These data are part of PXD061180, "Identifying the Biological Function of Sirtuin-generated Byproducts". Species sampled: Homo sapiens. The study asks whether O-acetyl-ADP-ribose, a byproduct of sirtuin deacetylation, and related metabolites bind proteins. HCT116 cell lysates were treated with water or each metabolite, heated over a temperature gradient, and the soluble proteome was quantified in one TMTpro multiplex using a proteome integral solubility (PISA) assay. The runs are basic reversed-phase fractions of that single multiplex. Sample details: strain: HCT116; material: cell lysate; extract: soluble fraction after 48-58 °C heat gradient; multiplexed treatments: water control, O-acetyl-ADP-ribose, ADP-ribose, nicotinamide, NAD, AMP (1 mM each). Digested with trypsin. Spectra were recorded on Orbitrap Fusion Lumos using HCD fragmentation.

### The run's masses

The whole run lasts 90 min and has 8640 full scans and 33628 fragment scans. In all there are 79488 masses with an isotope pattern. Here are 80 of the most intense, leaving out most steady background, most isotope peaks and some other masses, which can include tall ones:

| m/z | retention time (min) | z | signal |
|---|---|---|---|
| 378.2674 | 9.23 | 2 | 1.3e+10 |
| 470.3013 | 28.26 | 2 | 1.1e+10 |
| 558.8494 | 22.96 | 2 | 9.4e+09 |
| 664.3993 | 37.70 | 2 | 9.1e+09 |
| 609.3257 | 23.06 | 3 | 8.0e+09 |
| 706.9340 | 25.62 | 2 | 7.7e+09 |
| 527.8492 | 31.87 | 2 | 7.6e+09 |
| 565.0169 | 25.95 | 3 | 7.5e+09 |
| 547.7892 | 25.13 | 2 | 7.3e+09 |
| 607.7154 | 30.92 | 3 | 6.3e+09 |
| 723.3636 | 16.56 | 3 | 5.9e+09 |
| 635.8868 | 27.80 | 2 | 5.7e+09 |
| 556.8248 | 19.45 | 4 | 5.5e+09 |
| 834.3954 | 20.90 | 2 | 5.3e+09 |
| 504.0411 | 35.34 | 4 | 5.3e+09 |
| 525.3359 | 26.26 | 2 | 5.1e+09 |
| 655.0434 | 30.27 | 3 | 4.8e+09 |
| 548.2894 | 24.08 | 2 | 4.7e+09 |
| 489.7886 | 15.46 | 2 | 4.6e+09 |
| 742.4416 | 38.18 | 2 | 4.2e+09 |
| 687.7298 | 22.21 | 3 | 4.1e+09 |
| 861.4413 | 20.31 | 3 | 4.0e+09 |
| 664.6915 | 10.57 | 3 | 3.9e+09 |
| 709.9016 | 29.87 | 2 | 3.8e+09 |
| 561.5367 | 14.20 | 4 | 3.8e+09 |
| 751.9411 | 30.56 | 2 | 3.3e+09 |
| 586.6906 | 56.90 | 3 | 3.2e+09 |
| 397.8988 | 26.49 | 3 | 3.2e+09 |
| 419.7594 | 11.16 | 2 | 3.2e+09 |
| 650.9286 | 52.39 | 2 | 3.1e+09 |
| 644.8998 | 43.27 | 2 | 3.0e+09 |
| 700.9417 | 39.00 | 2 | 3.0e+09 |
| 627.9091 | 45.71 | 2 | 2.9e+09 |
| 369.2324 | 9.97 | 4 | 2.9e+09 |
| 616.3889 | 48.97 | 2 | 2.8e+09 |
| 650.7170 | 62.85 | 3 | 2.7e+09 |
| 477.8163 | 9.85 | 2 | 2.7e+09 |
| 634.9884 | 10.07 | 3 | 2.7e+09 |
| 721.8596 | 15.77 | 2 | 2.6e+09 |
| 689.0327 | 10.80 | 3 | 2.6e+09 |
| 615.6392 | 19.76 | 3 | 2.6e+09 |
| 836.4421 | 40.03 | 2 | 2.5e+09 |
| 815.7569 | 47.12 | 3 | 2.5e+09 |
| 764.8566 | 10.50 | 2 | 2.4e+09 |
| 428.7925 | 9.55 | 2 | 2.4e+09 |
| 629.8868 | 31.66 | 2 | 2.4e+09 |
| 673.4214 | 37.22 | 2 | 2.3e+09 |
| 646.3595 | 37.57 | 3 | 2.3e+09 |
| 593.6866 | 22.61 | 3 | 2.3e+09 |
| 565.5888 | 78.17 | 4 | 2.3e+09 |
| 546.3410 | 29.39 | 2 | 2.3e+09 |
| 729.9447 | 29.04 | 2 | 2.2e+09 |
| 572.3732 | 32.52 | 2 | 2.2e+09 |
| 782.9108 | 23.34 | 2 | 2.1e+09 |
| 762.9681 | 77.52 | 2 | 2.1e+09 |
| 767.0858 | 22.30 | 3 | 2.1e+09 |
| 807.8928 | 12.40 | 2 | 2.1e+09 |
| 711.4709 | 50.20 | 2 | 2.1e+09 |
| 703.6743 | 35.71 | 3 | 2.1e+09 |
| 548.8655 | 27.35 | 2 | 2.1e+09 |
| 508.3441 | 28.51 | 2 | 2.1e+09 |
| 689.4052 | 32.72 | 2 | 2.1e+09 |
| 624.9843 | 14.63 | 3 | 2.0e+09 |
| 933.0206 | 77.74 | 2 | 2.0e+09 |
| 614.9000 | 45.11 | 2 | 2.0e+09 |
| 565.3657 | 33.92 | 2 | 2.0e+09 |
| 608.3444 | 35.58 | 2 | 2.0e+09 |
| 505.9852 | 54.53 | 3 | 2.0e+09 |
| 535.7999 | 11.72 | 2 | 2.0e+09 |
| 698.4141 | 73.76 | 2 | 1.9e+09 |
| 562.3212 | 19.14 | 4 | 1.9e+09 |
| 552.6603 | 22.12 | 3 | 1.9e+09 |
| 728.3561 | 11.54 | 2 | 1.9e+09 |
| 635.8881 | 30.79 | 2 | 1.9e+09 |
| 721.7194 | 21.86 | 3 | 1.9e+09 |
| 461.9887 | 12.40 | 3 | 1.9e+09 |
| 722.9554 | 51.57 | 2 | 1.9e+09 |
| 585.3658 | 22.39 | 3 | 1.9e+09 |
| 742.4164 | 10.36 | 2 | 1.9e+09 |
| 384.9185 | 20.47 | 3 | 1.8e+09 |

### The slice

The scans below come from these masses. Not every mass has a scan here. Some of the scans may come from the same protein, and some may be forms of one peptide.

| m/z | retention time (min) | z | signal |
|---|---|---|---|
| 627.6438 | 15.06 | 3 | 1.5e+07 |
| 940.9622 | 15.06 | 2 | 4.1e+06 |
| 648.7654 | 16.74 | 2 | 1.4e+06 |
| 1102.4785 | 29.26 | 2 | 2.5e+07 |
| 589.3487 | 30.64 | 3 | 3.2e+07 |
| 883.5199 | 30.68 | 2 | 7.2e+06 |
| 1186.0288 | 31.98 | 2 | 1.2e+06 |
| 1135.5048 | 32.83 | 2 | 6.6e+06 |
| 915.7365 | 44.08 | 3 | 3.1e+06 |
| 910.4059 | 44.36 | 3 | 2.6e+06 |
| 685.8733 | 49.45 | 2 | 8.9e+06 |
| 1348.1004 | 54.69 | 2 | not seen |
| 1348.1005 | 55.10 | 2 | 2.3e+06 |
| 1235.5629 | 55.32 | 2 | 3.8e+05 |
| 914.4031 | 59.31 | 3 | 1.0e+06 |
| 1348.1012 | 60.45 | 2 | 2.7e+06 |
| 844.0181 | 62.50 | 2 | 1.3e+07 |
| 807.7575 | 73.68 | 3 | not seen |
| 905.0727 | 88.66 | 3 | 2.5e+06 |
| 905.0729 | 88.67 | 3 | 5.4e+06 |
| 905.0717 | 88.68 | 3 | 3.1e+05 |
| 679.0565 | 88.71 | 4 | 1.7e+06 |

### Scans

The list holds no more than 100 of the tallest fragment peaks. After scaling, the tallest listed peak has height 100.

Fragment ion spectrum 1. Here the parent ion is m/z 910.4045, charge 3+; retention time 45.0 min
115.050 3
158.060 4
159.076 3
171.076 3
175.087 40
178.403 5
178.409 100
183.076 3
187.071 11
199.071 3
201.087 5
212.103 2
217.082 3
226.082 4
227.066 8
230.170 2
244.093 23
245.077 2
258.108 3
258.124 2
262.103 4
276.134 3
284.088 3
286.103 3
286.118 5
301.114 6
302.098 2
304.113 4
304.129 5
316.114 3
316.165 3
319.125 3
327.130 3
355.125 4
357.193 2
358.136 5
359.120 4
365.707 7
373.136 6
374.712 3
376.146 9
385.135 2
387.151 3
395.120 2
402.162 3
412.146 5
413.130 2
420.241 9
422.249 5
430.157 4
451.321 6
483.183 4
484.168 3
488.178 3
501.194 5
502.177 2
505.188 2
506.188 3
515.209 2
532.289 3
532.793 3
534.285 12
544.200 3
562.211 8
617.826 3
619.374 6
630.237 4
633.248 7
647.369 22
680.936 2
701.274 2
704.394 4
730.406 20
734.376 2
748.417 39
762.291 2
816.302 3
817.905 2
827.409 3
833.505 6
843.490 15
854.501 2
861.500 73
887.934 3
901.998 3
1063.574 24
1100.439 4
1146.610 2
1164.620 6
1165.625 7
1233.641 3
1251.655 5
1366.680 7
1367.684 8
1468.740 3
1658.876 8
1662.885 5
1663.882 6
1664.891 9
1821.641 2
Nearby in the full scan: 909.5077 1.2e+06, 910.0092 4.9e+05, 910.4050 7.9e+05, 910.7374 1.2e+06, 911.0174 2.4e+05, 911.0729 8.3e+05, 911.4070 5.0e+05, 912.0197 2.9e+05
Top candidate: [TMTpro]-DNLTLW[Oxidation]TSDTQGDEAEAGEGGEN
How sure: 90%
Competing matches: none in contention
Protein: 14-3-3 protein zeta/delta (YWHAZ, P63104)
Interpreted peaks:
  861.50 b5
  748.42 b4
  1063.57 b6
  244.09 y2-H2O
  647.37 b3
  730.41 b4-H2O
  843.49 b5-H2O
  534.29 b2
  187.07 internal GE
  420.24 b1
  376.15 y4
  562.21 y6
  1367.68 b9 isotope
  633.25 y7
  1165.63 b7 isotope
  1366.68 b9
  373.14 internal GDEA
  1164.62 b7
  301.11 y3-H2O
  833.51 a5
  619.37 a3
  201.09 internal EA
  286.12 internal W[Oxidation]T-H2O
  358.14 y4-H2O
  304.13 internal W[Oxidation]T
  1251.66 b8
  359.12 y4-NH3
  262.10 y2
  430.16 internal QGDE
  304.11 internal TSD
  217.08 internal DT
  276.13 internal W[Oxidation]T-CO
  286.10 internal TSD-H2O
  506.19 internal W[Oxidation]TSD
  1233.64 b8-H2O
  816.30 y9-NH3
  319.13 y3
  387.15 internal EAGE
  316.17 internal LW[Oxidation]
  316.11 internal DEA
  199.07 internal DT-H2O
  544.20 y6-H2O
  402.16 internal DTQG
  258.11 internal EAG
  115.05 y1-H2O
  183.08 internal EA-H2O
  159.08 internal GE-CO
  245.08 y2-NH3
  762.29 y8
  1146.61 b7-H2O
  505.19 y5
  302.10 y3-NH3

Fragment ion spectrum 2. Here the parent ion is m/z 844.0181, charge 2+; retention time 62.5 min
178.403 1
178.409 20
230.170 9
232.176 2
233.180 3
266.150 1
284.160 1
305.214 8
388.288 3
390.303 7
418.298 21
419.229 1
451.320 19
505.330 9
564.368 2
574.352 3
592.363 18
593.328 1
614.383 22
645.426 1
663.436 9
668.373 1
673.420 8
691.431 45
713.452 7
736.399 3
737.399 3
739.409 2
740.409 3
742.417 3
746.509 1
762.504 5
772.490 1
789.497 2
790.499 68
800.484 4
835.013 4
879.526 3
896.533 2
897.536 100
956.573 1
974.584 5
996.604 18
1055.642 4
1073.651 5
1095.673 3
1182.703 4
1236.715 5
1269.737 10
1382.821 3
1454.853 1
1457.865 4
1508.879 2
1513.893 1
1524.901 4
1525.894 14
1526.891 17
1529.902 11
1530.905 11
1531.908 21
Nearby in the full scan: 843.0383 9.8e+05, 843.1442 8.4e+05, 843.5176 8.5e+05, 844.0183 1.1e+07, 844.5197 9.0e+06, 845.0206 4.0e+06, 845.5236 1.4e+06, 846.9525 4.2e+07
Top candidate: [TMTpro]-LSSVVPSVYK[TMTpro]
How sure: 99%
Competing matches: none in contention
Protein: Vasculin-like protein 1 (GPBP1L1, Q9HC44)
Interpreted peaks:
  897.54 y5
  790.50 b5
  691.43 b4
  614.38 y2
  418.30 b1
  451.32 y1
  996.60 y6
  592.36 b3
  1269.74 y9
  663.44 a4
  505.33 b2
  305.21 cleaved tag
  673.42 b4-H2O
  390.30 a1
  713.45 y3
  1073.65 b8
  974.58 b7
  1236.72 b9
  762.50 a5
  1182.70 y8
  835.01 prec-H2O^2+
  800.48 y4
  1055.64 b8-H2O
  574.35 b3-H2O
  879.53 y5-H2O
  1095.67 y7
  564.37 a3
  284.16 internal VPS
  772.49 b5-H2O
  266.15 internal VPS-H2O
  956.57 b7-H2O

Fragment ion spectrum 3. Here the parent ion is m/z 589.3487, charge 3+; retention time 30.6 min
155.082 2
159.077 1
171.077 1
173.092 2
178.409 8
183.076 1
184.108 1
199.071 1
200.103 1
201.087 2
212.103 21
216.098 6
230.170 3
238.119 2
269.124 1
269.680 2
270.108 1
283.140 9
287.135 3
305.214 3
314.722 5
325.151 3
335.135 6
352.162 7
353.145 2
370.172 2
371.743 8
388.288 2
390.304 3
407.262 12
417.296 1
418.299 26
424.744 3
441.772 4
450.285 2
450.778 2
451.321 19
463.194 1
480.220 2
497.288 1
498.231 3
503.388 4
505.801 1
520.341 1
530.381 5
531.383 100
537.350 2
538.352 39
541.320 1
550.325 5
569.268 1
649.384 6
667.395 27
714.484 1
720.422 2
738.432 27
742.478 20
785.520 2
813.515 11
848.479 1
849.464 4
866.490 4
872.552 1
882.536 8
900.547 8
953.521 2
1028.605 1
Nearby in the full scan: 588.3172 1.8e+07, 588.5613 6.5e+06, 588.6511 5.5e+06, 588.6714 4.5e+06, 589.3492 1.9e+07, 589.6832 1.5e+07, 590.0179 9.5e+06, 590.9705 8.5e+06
Top candidate: [TMTpro]-LIPNASQAESK[TMTpro]
How sure: 99%
Competing matches: none in contention
Protein: 14-3-3 protein zeta/delta (YWHAZ, P63104)
Interpreted peaks:
  531.38 b2
  538.35 y2
  738.43 y4
  667.40 y3
  418.30 b1
  212.10 internal PN
  742.48 b4
  451.32 y1
  813.52 b5
  283.14 internal PNA
  882.54 b6-H2O
  900.55 b6
  216.10 internal SQ
  649.38 y3-H2O
  849.46 y5-NH3
  503.39 a2
  866.49 y5
  424.74 y5-H2O^2+
  390.30 a1
  305.21 cleaved tag
  287.14 internal ASQ
  498.23 internal PNASQ
  953.52 y6
  370.17 internal PNAS
  720.42 y4-H2O
  785.52 a5
  269.68 y2^2+
  173.09 internal AE-CO
  201.09 internal AE
  184.11 internal PN-CO
  200.10 internal QA
  183.08 internal AE-H2O
  848.48 y5-H2O
  520.34 y2-H2O
  159.08 internal AS
  1028.61 b7
  714.48 a4
  569.27 internal PNASQA
  872.55 a6
  269.12 internal ASQ-H2O

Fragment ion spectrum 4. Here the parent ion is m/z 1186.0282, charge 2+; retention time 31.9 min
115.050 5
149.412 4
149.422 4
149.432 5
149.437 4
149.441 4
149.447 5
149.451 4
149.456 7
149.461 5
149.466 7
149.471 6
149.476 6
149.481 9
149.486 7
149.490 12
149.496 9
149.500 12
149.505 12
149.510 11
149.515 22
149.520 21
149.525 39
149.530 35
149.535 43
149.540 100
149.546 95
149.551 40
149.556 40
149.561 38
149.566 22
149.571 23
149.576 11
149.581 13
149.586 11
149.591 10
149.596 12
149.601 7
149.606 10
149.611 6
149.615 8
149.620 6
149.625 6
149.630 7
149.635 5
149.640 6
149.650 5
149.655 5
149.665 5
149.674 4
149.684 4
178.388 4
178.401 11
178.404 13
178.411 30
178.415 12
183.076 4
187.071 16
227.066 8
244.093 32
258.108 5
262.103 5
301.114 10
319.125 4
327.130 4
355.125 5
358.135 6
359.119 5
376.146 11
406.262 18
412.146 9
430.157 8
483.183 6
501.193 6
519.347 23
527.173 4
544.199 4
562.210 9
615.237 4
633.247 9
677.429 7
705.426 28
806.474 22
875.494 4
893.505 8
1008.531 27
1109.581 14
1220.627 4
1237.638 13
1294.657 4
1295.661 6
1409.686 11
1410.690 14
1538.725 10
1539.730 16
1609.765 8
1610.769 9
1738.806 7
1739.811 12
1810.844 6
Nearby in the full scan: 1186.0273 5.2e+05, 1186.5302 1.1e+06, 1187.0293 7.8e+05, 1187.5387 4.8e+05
Compared with scan 1, the neutral mass is about 358.15 Da lighter. The peaks in common include scan 1's y2, y3, y4, y6 and y7. Moved by the same mass: scan 1's b6 to 705.43 (b3 here), b7 to 806.47 (b4 here), b8 to 893.51 (b5 here), b9 to 1008.53 (b6 here).
Top candidate: [TMTpro]-TLWTSDTQGDEAEAGEGGEN
How sure: 99%
Competing matches: none in contention
Protein: 14-3-3 protein zeta/delta (YWHAZ, P63104)
Interpreted peaks:
  244.09 y2-H2O
  705.43 b3
  1008.53 b6
  519.35 b2
  806.47 b4
  406.26 b1
  1539.73 b11 isotope
  1410.69 b10 isotope
  1109.58 b7
  1237.64 b8
  1739.81 b13 isotope
  376.15 y4
  1409.69 b10
  301.11 y3-H2O
  1538.73 b11
  562.21 y6
  1610.77 b12 isotope
  633.25 y7
  1609.77 b12
  430.16 internal QGDE
  893.51 b5
  677.43 a3
  1738.81 b13
  358.14 y4-H2O
  1295.66 b9 isotope
  359.12 y4-NH3
  258.11 internal EAG
  115.05 y1-H2O
  262.10 y2
  615.24 y7-H2O
  875.49 b5-H2O
  1294.66 b9
  319.13 y3
  544.20 y6-H2O

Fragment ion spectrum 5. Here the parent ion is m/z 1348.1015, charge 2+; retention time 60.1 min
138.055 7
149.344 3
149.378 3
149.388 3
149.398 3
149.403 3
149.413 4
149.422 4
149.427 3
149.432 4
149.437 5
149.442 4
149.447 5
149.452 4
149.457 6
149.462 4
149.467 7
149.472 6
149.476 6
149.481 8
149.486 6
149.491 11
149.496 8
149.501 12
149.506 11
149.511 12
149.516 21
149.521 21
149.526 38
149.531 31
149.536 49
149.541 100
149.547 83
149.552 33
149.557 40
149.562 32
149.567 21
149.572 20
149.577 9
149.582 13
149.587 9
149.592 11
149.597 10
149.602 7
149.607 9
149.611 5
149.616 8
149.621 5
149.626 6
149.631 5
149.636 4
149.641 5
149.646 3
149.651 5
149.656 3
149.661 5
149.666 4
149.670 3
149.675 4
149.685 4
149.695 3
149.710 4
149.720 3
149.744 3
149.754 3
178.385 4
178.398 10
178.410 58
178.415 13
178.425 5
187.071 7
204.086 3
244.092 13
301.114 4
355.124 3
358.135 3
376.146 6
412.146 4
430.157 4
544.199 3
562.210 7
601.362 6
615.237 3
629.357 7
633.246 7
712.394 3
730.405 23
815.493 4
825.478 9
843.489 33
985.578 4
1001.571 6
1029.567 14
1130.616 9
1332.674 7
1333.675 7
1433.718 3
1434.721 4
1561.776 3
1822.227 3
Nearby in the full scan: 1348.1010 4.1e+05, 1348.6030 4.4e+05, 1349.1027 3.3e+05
Top candidate: [TMTpro]-D[Dehydrated]NLTLWTSDTQGDEAEAGEGGEN
How sure: 35%
Competing matches: none in contention
Protein: 14-3-3 protein zeta/delta (YWHAZ, P63104), if the peptide is right
Interpreted peaks:
  843.49 b5
  730.41 b4
  1029.57 b6
  244.09 y2-H2O
  825.48 b5-H2O
  1130.62 b7
  562.21 y6
  629.36 b3
  1333.68 b9 isotope
  1332.67 b9
  633.25 y7
  1001.57 a6
  601.36 a3
  376.15 y4
  301.11 y3-H2O
  815.49 a5
  1434.72 b10 isotope
  358.14 y4-H2O
  1433.72 b10
  615.24 y7-H2O
  712.39 b4-H2O
  544.20 y6-H2O
  1561.78 b11

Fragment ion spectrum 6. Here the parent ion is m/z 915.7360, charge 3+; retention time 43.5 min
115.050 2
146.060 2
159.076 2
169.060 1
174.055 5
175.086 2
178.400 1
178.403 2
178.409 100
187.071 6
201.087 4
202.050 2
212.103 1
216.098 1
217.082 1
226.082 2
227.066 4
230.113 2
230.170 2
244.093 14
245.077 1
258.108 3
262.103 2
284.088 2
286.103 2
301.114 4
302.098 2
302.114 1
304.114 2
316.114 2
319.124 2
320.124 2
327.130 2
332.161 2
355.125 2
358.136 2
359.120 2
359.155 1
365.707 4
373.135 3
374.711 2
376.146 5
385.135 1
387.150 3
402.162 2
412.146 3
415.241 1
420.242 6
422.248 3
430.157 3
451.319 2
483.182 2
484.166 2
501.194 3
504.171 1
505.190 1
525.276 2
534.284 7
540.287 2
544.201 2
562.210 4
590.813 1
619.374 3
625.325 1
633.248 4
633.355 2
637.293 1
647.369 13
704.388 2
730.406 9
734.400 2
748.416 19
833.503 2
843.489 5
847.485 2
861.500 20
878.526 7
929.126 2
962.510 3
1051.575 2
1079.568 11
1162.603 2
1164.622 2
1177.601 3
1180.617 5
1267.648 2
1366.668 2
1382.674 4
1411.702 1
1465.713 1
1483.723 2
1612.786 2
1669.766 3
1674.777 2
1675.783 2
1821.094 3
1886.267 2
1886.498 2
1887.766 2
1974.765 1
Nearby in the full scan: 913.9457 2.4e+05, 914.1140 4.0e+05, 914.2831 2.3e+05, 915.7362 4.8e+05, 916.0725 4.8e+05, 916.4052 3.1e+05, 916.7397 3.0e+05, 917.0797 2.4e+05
Relative to scan 1, the neutral mass is about 15.99 Da heavier. The peaks in common include scan 1's b4, b5, y2, y3, y4, y5, y6 and y7. Shifted by that mass: that scan's b6 to 1079.57, b7 to 1180.62, b8 to 1267.65, b9 to 1382.67.
Top candidate: [TMTpro]-DNLTLW[Dioxidation]TSDTQGDEAEAGEGGEN
How sure: 90%
Competing matches: none in contention
Protein: 14-3-3 protein zeta/delta (YWHAZ, P63104)
Interpreted peaks:
  861.50 b5
  748.42 b4
  244.09 y2-H2O
  647.37 b3
  1079.57 b6
  730.41 b4-H2O
  534.28 b2
  420.24 b1
  843.49 b5-H2O
  1180.62 b7
  376.15 y4
  1382.67 b9
  562.21 y6
  633.25 y7
  301.11 y3-H2O
  619.37 a3
  258.11 internal EAG
  373.14 internal GDEA
  430.16 internal QGDE
  387.15 internal EAGE
  358.14 y4-H2O
  1162.60 b7-H2O
  115.05 y1-H2O
  1051.58 a6
  1483.72 b10
  262.10 y2
  304.11 internal TSD
  833.50 a5
  286.10 internal TSD-H2O
  402.16 internal DTQG
  544.20 y6-H2O
  1267.65 b8
  302.10 y3-NH3
  319.12 y3
  316.11 internal DEA
  359.12 y4-NH3
  505.19 y5
  245.08 y2-NH3
  1465.71 b10-H2O

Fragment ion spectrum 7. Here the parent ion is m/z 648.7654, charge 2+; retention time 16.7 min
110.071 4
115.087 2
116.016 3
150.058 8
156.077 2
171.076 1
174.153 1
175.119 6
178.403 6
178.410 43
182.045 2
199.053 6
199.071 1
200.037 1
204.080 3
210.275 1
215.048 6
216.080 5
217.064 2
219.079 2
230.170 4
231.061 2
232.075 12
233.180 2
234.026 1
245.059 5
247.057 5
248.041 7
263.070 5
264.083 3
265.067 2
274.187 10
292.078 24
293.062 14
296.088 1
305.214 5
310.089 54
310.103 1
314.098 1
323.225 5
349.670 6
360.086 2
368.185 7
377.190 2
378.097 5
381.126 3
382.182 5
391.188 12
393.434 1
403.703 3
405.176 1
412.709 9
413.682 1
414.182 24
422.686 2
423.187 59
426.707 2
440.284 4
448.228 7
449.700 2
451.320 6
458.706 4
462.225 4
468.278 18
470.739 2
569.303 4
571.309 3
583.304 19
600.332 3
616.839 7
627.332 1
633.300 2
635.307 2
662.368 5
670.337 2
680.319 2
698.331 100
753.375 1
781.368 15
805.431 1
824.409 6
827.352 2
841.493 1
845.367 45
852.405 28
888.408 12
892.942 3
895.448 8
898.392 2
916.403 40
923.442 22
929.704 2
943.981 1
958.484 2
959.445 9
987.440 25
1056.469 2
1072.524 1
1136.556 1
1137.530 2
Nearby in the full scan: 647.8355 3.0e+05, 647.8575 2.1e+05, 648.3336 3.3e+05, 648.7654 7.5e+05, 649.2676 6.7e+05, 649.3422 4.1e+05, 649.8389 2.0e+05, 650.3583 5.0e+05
Top candidate: [TMTpro]-YDDM[Oxidation]AAC[Carbamidomethyl]M
How sure: 99%
Competing matches: none in contention
Protein: 14-3-3 protein zeta/delta (YWHAZ, P63104)
Interpreted peaks:
  698.33 b3
  310.09 y2
  845.37 b4
  916.40 b5
  852.41 b5-CH4SO
  987.44 b6
  292.08 y2-H2O
  923.44 b6-CH4SO
  583.30 b2
  468.28 b1
  781.37 b4-CH4SO
  888.41 a5
  959.45 a6
  150.06 y1
  305.21 cleaved tag
  378.10 internal DDM[Oxidation]
  440.28 a1
  381.13 y3
  898.39 b5-H2O
  827.35 b4-H2O
  670.34 a3
  680.32 b3-H2O

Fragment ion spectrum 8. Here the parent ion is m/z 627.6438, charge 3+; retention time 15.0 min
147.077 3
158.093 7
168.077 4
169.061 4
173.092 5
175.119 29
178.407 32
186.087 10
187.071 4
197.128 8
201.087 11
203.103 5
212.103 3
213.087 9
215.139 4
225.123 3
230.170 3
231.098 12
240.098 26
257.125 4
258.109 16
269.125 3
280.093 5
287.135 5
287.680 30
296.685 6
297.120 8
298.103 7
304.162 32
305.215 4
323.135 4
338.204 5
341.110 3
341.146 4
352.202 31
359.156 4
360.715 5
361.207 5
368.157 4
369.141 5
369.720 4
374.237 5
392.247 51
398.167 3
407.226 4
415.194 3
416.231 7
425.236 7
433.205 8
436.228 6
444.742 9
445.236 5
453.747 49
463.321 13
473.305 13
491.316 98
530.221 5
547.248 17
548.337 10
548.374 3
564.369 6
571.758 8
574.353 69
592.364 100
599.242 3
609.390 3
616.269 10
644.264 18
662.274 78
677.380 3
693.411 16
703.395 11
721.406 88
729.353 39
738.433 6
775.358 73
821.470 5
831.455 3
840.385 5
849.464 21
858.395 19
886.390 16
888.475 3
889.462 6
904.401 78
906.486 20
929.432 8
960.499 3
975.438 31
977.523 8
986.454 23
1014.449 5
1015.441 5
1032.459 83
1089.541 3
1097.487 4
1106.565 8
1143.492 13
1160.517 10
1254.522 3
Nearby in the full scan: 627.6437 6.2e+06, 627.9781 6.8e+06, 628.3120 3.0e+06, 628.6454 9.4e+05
Top candidate: [TMTpro]-SVTEQGAELS[Formyl]NEER
How sure: 90%
Competing matches: none in contention
Protein: 14-3-3 protein zeta/delta (YWHAZ, P63104)
Interpreted peaks:
  592.36 b3
  491.32 b2
  721.41 b4
  1032.46 y9
  662.27 y5
  904.40 y7
  775.36 y6
  574.35 b3-H2O
  392.25 b1
  304.16 y2
  975.44 y8
  175.12 y1
  240.10 internal EQ-H2O
  849.46 b5
  906.49 b6
  644.26 y5-H2O
  547.25 y4
  693.41 a4
  886.39 y7-H2O
  258.11 internal EQ
  463.32 a2
  473.31 b2-H2O
  1143.49 y10-NH3
  231.10 internal TE
  201.09 internal AE
  703.40 b4-H2O
  1160.52 y10
  186.09 internal QG
  213.09 internal TE-H2O
  433.21 y3
  977.52 b7
  1106.57 b8
  571.76 y10-H2O^2+
  158.09 y1-NH3
  564.37 a3
  889.46 b6-NH3
  821.47 a5
  203.10 internal TE-CO
  173.09 internal AE-CO
  1015.44 y9-NH3
  530.22 y4-NH3
  287.14 y2-NH3
  1014.45 y9-H2O
  257.13 internal QGA
  305.22 cleaved tag
  341.15 internal TEQ-H2O
  359.16 internal TEQ
  960.50 b7-NH3
  888.48 b6-H2O
  1089.54 b8-NH3
  415.19 y3-H2O
  831.46 b5-H2O

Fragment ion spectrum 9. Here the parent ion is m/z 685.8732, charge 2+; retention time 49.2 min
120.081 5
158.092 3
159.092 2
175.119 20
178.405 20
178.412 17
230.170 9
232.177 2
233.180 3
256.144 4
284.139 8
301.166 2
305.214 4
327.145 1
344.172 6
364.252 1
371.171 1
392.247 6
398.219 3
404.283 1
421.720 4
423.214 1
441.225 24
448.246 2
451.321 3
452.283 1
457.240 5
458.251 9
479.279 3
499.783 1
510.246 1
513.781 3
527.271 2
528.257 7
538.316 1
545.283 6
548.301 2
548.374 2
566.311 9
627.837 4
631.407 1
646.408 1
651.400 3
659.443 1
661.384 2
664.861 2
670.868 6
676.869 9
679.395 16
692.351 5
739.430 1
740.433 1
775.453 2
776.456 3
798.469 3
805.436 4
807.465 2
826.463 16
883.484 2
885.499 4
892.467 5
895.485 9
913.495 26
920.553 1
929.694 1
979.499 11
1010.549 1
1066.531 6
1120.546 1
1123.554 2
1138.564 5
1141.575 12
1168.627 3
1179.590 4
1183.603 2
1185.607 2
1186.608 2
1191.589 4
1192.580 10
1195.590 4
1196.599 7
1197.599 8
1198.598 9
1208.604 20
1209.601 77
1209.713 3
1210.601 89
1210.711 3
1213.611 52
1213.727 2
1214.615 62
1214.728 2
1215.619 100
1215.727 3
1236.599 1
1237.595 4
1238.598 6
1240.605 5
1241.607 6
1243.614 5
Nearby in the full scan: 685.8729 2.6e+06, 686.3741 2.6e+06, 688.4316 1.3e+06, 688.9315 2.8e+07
Top candidate: [TMTpro]-SSSLFSPWR
How sure: 99%
Competing matches: none in contention
Protein: Vasculin-like protein 1 (GPBP1L1, Q9HC44)
Interpreted peaks:
  913.50 b6
  441.23 y3-NH3
  175.12 y1
  826.46 b5
  679.40 b4
  979.50 y8
  458.25 y3
  566.31 b3
  676.87 prec-H2O^2+
  895.49 b6-H2O
  528.26 y4-NH3
  392.25 b1
  545.28 y4
  344.17 y2-NH3
  120.08 Imm-F
  692.35 y5
  892.47 y7
  305.21 cleaved tag
  885.50 a6
  805.44 y6
  798.47 a5
  651.40 a4
  158.09 y1-NH3
  479.28 b2
  661.38 b4-H2O
  548.30 b3-H2O
  159.09 Imm-W
  527.27 y4-H2O
  364.25 a1
  1010.55 b7
  538.32 a3
  371.17 internal SPW

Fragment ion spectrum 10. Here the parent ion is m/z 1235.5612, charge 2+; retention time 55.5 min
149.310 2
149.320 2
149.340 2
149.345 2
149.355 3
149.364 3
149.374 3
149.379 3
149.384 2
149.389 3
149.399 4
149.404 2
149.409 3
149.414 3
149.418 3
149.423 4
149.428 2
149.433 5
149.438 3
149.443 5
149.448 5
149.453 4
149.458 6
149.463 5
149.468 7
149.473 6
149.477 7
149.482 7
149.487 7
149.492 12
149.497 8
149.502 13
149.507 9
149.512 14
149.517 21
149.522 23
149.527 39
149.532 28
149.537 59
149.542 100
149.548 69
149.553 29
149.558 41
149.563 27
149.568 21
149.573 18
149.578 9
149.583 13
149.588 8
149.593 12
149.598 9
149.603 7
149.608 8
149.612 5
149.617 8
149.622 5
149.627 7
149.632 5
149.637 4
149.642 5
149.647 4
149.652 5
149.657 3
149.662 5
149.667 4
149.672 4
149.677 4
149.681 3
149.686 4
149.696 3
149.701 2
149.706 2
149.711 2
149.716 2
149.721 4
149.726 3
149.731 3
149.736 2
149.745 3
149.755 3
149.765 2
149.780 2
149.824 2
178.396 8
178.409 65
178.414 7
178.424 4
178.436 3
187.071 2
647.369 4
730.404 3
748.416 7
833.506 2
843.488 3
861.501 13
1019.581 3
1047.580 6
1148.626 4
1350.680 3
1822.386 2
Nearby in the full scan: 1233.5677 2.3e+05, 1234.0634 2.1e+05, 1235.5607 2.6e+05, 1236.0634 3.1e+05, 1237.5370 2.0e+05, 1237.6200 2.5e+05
Compared with scan 1, this peptide measures about 259.08 Da lighter. Shared peaks include scan 1's b3, b4 and b5.
Top candidate: [TMTpro]-DNLTLWTSDTQGDEAEAGEGG
How sure: 65%
Competing matches: none in contention
Protein: 14-3-3 protein zeta/delta (YWHAZ, P63104), if the peptide is right
Interpreted peaks:
  861.50 b5
  748.42 b4
  1047.58 b6
  647.37 b3
  1148.63 b7
  843.49 b5-H2O
  1350.68 b9
  1019.58 a6
  730.40 b4-H2O
  833.51 a5

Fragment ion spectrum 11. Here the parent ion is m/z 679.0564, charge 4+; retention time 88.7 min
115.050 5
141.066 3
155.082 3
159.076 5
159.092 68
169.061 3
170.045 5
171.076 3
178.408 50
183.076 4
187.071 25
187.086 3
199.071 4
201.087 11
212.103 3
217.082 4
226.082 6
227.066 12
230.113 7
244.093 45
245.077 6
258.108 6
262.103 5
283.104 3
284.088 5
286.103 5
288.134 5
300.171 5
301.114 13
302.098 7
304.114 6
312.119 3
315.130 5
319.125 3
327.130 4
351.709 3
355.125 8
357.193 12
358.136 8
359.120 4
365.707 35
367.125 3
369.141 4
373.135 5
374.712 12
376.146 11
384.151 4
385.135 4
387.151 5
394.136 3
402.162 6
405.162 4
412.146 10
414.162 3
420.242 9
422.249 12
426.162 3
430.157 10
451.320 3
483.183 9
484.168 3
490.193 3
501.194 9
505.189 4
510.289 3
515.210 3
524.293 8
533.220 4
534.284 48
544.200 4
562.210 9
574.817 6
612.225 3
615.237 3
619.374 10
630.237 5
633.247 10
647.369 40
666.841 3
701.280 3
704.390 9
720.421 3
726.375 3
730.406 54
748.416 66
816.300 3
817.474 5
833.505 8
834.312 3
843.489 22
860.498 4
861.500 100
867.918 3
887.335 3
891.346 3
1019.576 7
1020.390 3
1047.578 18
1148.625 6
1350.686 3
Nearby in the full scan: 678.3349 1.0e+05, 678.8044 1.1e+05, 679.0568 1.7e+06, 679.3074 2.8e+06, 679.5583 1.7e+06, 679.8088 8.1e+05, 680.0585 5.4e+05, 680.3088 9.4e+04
Compared with scan 1, the neutral mass is about 16.00 Da lighter. Recurring here: scan 1's b4, b5, y2, y3, y4, y5, y6 and y7. Moved by the same mass: scan 1's b6 to 1047.58, b7 to 1148.63, b9 to 1350.69.
Top candidate: [TMTpro]-DNLTLWTSDTQGDEAEAGEGGEN
How sure: 99%
Competing matches: none in contention
Protein: 14-3-3 protein zeta/delta (YWHAZ, P63104)
Interpreted peaks:
  861.50 b5
  159.09 Imm-W
  748.42 b4
  730.41 b4-H2O
  534.28 b2
  244.09 y2-H2O
  647.37 b3
  187.07 internal GE
  843.49 b5-H2O
  1047.58 b6
  301.11 y3-H2O
  376.15 y4
  201.09 internal EA
  633.25 y7
  430.16 internal QGDE
  619.37 a3
  562.21 y6
  420.24 b1
  833.51 a5
  358.14 y4-H2O
  302.10 y3-NH3
  230.11 internal TQ
  402.16 internal DTQG
  304.11 internal TSD
  245.08 y2-NH3
  1148.63 b7
  258.11 internal EAG
  262.10 y2
  300.17 internal LW
  115.05 y1-H2O
  288.13 internal WT
  387.15 internal EAGE
  286.10 internal TSD-H2O
  373.14 internal GDEA
  159.08 internal GE-CO
  315.13 internal AGEG
  199.07 internal DT-H2O
  544.20 y6-H2O
  183.08 internal EA-H2O
  359.12 y4-NH3
  217.08 internal DT
  505.19 y5
  405.16 internal TSDT
  490.19 internal WTSD
  169.06 internal GE-H2O
  212.10 internal TQ-H2O
  319.13 y3
  1350.69 b9
  615.24 y7-H2O
  720.42 a4
  816.30 y9-NH3

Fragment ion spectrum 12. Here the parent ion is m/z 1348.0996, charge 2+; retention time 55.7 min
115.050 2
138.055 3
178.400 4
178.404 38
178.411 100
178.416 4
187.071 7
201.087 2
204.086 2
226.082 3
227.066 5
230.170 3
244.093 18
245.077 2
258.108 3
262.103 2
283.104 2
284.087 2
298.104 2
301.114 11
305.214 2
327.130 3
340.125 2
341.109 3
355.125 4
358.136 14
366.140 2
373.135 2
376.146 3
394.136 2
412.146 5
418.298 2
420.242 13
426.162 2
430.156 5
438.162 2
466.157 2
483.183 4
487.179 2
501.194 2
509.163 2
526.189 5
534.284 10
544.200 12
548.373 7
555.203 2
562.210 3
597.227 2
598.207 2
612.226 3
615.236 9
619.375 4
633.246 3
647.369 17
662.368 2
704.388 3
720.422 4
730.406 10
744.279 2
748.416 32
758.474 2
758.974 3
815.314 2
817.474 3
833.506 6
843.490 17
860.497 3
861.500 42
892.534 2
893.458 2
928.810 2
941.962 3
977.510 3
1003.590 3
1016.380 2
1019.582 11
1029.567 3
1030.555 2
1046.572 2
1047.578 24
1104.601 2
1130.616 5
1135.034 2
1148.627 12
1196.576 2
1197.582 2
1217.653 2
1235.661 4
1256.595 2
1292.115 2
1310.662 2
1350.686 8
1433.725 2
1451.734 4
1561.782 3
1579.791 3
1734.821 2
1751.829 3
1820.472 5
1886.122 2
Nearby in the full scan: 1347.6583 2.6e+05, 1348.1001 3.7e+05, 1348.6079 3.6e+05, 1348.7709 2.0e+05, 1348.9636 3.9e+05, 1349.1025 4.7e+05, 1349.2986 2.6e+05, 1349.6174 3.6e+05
Top candidate: unknown

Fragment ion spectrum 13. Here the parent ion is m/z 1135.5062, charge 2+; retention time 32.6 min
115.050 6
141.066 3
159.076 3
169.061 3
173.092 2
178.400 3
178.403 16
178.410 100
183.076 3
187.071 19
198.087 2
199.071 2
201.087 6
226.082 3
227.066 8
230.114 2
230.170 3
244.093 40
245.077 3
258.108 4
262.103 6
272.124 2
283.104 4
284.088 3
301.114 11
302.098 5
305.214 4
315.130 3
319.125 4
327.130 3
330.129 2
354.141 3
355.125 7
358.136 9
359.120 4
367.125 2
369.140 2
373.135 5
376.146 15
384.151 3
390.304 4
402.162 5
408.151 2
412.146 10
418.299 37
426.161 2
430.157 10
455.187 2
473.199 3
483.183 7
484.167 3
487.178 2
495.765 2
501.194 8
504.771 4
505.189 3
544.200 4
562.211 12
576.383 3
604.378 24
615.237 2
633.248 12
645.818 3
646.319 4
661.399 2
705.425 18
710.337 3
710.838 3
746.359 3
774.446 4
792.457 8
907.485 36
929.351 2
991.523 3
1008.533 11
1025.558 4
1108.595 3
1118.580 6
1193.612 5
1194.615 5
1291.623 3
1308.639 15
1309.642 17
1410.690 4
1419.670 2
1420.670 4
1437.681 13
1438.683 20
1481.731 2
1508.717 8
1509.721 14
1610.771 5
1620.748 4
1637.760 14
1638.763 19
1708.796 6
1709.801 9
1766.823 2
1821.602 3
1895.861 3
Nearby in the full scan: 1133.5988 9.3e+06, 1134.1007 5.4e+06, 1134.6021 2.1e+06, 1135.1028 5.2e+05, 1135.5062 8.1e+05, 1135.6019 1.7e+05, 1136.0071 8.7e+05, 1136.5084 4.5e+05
Relative to scan 4, this peptide measures about 101.04 Da lighter. Recurring here: scan 4's y2, y3, y4, y6 and y7. Moved by the same mass: scan 4's b2 to 418.30 (b1 here), b3 to 604.38 (b2 here), b4 to 705.43 (b3 here), b5 to 792.46 (b4 here), b6 to 907.49 (b5 here).
Top candidate: [TMTpro]-LWTSDTQGDEAEAGEGGEN
How sure: 99%
Competing matches: none in contention
Protein: 14-3-3 protein zeta/delta (YWHAZ, P63104)
Interpreted peaks:
  244.09 y2-H2O
  418.30 b1
  907.49 b5
  604.38 b2
  1438.68 b10 isotope
  1638.76 b12 isotope
  187.07 internal GE
  705.43 b3
  1309.64 b9 isotope
  1308.64 b9
  376.15 y4
  1509.72 b11 isotope
  1637.76 b12
  1437.68 b10
  633.25 y7
  562.21 y6
  1008.53 b6
  301.11 y3-H2O
  430.16 internal QGDE
  1709.80 b13 isotope
  358.14 y4-H2O
  1508.72 b11
  792.46 b4
  1708.80 b13
  201.09 internal EA
  115.05 y1-H2O
  262.10 y2
  1118.58 b7-H2O
  402.16 internal DTQG
  1194.62 b8 isotope
  373.14 internal GDEA
  302.10 y3-NH3
  1193.61 b8
  319.13 y3
  305.21 cleaved tag
  1620.75 b12-NH3
  544.20 y6-H2O
  258.11 internal EAG
  390.30 a1
  774.45 b4-H2O
  359.12 y4-NH3
  1420.67 b10-H2O isotope
  245.08 y2-NH3
  169.06 internal GE-H2O
  159.08 internal GE-CO
  315.13 internal AGEG
  576.38 a2
  1291.62 b9-NH3
  183.08 internal EA-H2O
  505.19 y5
  487.18 y5-H2O
  173.09 internal EA-CO
  272.12 internal AEA
  615.24 y7-H2O
  230.11 internal TQ
  1419.67 b10-H2O
  330.13 internal EAE

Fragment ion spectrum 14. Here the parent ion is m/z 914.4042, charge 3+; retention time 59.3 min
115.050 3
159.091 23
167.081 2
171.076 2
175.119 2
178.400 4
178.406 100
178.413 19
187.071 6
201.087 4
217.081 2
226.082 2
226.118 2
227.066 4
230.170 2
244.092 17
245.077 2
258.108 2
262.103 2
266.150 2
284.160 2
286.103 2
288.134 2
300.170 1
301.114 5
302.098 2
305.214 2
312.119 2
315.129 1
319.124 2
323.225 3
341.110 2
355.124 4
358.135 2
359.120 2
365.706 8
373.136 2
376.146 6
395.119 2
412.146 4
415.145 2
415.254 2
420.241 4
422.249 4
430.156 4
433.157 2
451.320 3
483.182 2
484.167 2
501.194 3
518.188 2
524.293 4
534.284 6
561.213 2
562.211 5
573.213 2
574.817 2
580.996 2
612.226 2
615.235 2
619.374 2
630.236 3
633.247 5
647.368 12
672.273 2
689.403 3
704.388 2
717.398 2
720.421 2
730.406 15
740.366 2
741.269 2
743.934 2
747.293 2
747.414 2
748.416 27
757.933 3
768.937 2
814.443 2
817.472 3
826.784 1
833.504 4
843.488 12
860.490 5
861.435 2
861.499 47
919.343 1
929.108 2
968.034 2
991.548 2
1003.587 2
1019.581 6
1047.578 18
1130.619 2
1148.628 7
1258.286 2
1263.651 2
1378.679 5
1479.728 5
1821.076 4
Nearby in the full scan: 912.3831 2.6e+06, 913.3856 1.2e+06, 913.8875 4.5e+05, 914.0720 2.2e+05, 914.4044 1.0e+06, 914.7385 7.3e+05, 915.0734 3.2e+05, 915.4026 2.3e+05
Against scan 11, this peptide measures about 27.99 Da heavier. Shared peaks include that scan's b5, b6, b7, y2, y3, y4, y6 and y7. Moved by the same mass: that scan's b9 to 1378.68.
Top candidate: [TMTpro]-DNLTLWTS[Formyl]DTQGDEAEAGEGGEN
How sure: 90%
Competing matches: none in contention
Protein: 14-3-3 protein zeta/delta (YWHAZ, P63104)
Interpreted peaks:
  861.50 b5
  748.42 b4
  159.09 Imm-W
  1047.58 b6
  244.09 y2-H2O
  730.41 b4-H2O
  843.49 b5-H2O
  647.37 b3
  1148.63 b7
  187.07 internal GE
  1019.58 a6
  534.28 b2
  376.15 y4
  562.21 y6
  301.11 y3-H2O
  633.25 y7
  1378.68 b9
  1479.73 b10
  833.50 a5
  420.24 b1
  201.09 internal EA
  430.16 internal QGDE
  115.05 y1-H2O
  720.42 a4
  615.24 y7-H2O
  619.37 a3
  358.14 y4-H2O
  302.10 y3-NH3
  245.08 y2-NH3
  288.13 internal WT
  359.12 y4-NH3
  1263.65 b8
  518.19 internal WTS[Formyl]D
  258.11 internal EAG
  217.08 internal TS[Formyl]
  373.14 internal GDEA
  305.21 cleaved tag
  1130.62 b7-H2O
  262.10 y2
  433.16 internal TS[Formyl]DT
  319.12 y3
  300.17 internal LW
  315.13 internal AGEG

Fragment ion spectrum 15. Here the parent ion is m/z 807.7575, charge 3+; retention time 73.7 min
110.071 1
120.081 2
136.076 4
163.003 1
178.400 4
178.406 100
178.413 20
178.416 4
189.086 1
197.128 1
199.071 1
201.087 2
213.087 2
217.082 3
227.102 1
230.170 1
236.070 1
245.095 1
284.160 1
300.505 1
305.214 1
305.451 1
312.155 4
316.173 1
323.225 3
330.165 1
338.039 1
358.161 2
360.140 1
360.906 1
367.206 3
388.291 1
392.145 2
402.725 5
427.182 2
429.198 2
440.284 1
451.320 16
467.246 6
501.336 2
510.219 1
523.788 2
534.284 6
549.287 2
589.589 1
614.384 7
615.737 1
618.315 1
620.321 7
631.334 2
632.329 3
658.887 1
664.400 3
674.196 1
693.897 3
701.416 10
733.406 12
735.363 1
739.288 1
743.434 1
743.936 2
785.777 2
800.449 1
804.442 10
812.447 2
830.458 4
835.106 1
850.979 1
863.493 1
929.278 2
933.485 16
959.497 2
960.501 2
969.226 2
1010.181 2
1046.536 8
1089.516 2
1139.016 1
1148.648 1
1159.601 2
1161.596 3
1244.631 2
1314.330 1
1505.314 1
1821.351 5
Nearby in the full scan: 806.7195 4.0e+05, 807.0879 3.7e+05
Top candidate: [TMTpro]-DEAIAELDTLSEESYK[TMTpro]
How sure: 99%
Competing matches: none in contention
Protein: 14-3-3 protein zeta/delta (YWHAZ, P63104)
Interpreted peaks:
  933.49 b6
  451.32 y1
  733.41 b4
  804.44 b5
  701.42 y3
  1046.54 y6
  620.32 b3
  614.38 y2
  312.16 internal LDT-H2O
  136.08 Imm-Y
  830.46 y4
  1161.60 b8
  960.50 y5 isotope
  959.50 y5
  549.29 b2
  1244.63 b9-H2O
  429.20 internal AELD
  812.45 y4-H2O
  358.16 internal ELD
  305.21 cleaved tag
  330.17 internal LDT

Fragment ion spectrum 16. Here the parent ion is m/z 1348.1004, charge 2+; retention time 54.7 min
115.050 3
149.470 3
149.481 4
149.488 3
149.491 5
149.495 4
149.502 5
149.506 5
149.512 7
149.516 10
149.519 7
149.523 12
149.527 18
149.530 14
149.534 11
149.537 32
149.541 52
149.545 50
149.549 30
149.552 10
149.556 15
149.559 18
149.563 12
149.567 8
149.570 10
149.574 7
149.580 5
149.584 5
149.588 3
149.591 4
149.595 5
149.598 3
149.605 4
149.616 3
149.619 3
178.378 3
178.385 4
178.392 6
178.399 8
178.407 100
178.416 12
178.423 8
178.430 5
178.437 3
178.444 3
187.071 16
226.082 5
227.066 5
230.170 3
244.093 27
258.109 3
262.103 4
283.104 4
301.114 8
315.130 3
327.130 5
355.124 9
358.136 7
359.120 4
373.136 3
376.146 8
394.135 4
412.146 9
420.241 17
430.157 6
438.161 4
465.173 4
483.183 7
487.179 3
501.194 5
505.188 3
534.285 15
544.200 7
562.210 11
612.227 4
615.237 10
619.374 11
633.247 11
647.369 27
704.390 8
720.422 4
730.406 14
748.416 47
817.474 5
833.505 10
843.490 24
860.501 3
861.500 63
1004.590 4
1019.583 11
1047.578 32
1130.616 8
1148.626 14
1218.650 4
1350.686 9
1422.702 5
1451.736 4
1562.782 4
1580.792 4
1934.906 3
Top candidate: no peptide assigned

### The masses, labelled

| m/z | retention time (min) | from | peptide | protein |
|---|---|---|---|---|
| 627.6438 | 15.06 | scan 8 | [TMTpro]-SVTEQGAELS[Formyl]NEER | YWHAZ |
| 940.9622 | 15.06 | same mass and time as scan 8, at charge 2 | [TMTpro]-SVTEQGAELS[Formyl]NEER | YWHAZ |
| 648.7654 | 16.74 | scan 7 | [TMTpro]-YDDM[Oxidation]AAC[Carbamidomethyl]M | YWHAZ |
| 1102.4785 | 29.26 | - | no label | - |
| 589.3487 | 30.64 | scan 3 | [TMTpro]-LIPNASQAESK[TMTpro] | YWHAZ |
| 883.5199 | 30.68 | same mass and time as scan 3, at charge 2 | [TMTpro]-LIPNASQAESK[TMTpro] | YWHAZ |
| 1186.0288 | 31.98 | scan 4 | [TMTpro]-TLWTSDTQGDEAEAGEGGEN | YWHAZ |
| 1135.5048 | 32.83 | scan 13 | [TMTpro]-LWTSDTQGDEAEAGEGGEN | YWHAZ |
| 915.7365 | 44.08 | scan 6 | [TMTpro]-DNLTLW[Dioxidation]TSDTQGDEAEAGEGGEN | YWHAZ |
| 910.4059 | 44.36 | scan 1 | [TMTpro]-DNLTLW[Oxidation]TSDTQGDEAEAGEGGEN | YWHAZ |
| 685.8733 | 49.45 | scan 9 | [TMTpro]-SSSLFSPWR | GPBP1L1 |
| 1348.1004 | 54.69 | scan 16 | no label | - |
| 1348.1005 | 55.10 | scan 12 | no label | - |
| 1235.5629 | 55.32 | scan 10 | [TMTpro]-DNLTLWTSDTQGDEAEAGEGG (uncertain) | YWHAZ, if the peptide is right |
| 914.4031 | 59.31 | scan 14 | [TMTpro]-DNLTLWTS[Formyl]DTQGDEAEAGEGGEN | YWHAZ |
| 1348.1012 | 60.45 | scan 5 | [TMTpro]-D[Dehydrated]NLTLWTSDTQGDEAEAGEGGEN (only a guess) | YWHAZ, if the peptide is right |
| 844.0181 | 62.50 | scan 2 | [TMTpro]-LSSVVPSVYK[TMTpro] | GPBP1L1 |
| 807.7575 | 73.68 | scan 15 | [TMTpro]-DEAIAELDTLSEESYK[TMTpro] | YWHAZ |
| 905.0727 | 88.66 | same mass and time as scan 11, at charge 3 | [TMTpro]-DNLTLWTSDTQGDEAEAGEGGEN | YWHAZ |
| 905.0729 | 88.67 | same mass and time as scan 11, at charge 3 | [TMTpro]-DNLTLWTSDTQGDEAEAGEGGEN | YWHAZ |
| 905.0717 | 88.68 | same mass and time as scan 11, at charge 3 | [TMTpro]-DNLTLWTSDTQGDEAEAGEGGEN | YWHAZ |
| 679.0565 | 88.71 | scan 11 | [TMTpro]-DNLTLWTSDTQGDEAEAGEGGEN | YWHAZ |

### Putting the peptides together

- Scans 1, 3, 4, 6, 7, 8, 11, 13, 14 and 15: 7 peptides of 14-3-3 protein zeta/delta (YWHAZ, P63104). These scans cover residues 19-26, 28-41, 105-115, 197-212 and 223-245 of its 245 residues. Scans 5 and 10 may belong here too.
- Scans 2 and 9: 2 peptides of Vasculin-like protein 1 (GPBP1L1, Q9HC44). These scans cover residues 227-236 and 440-448 of its 474 residues.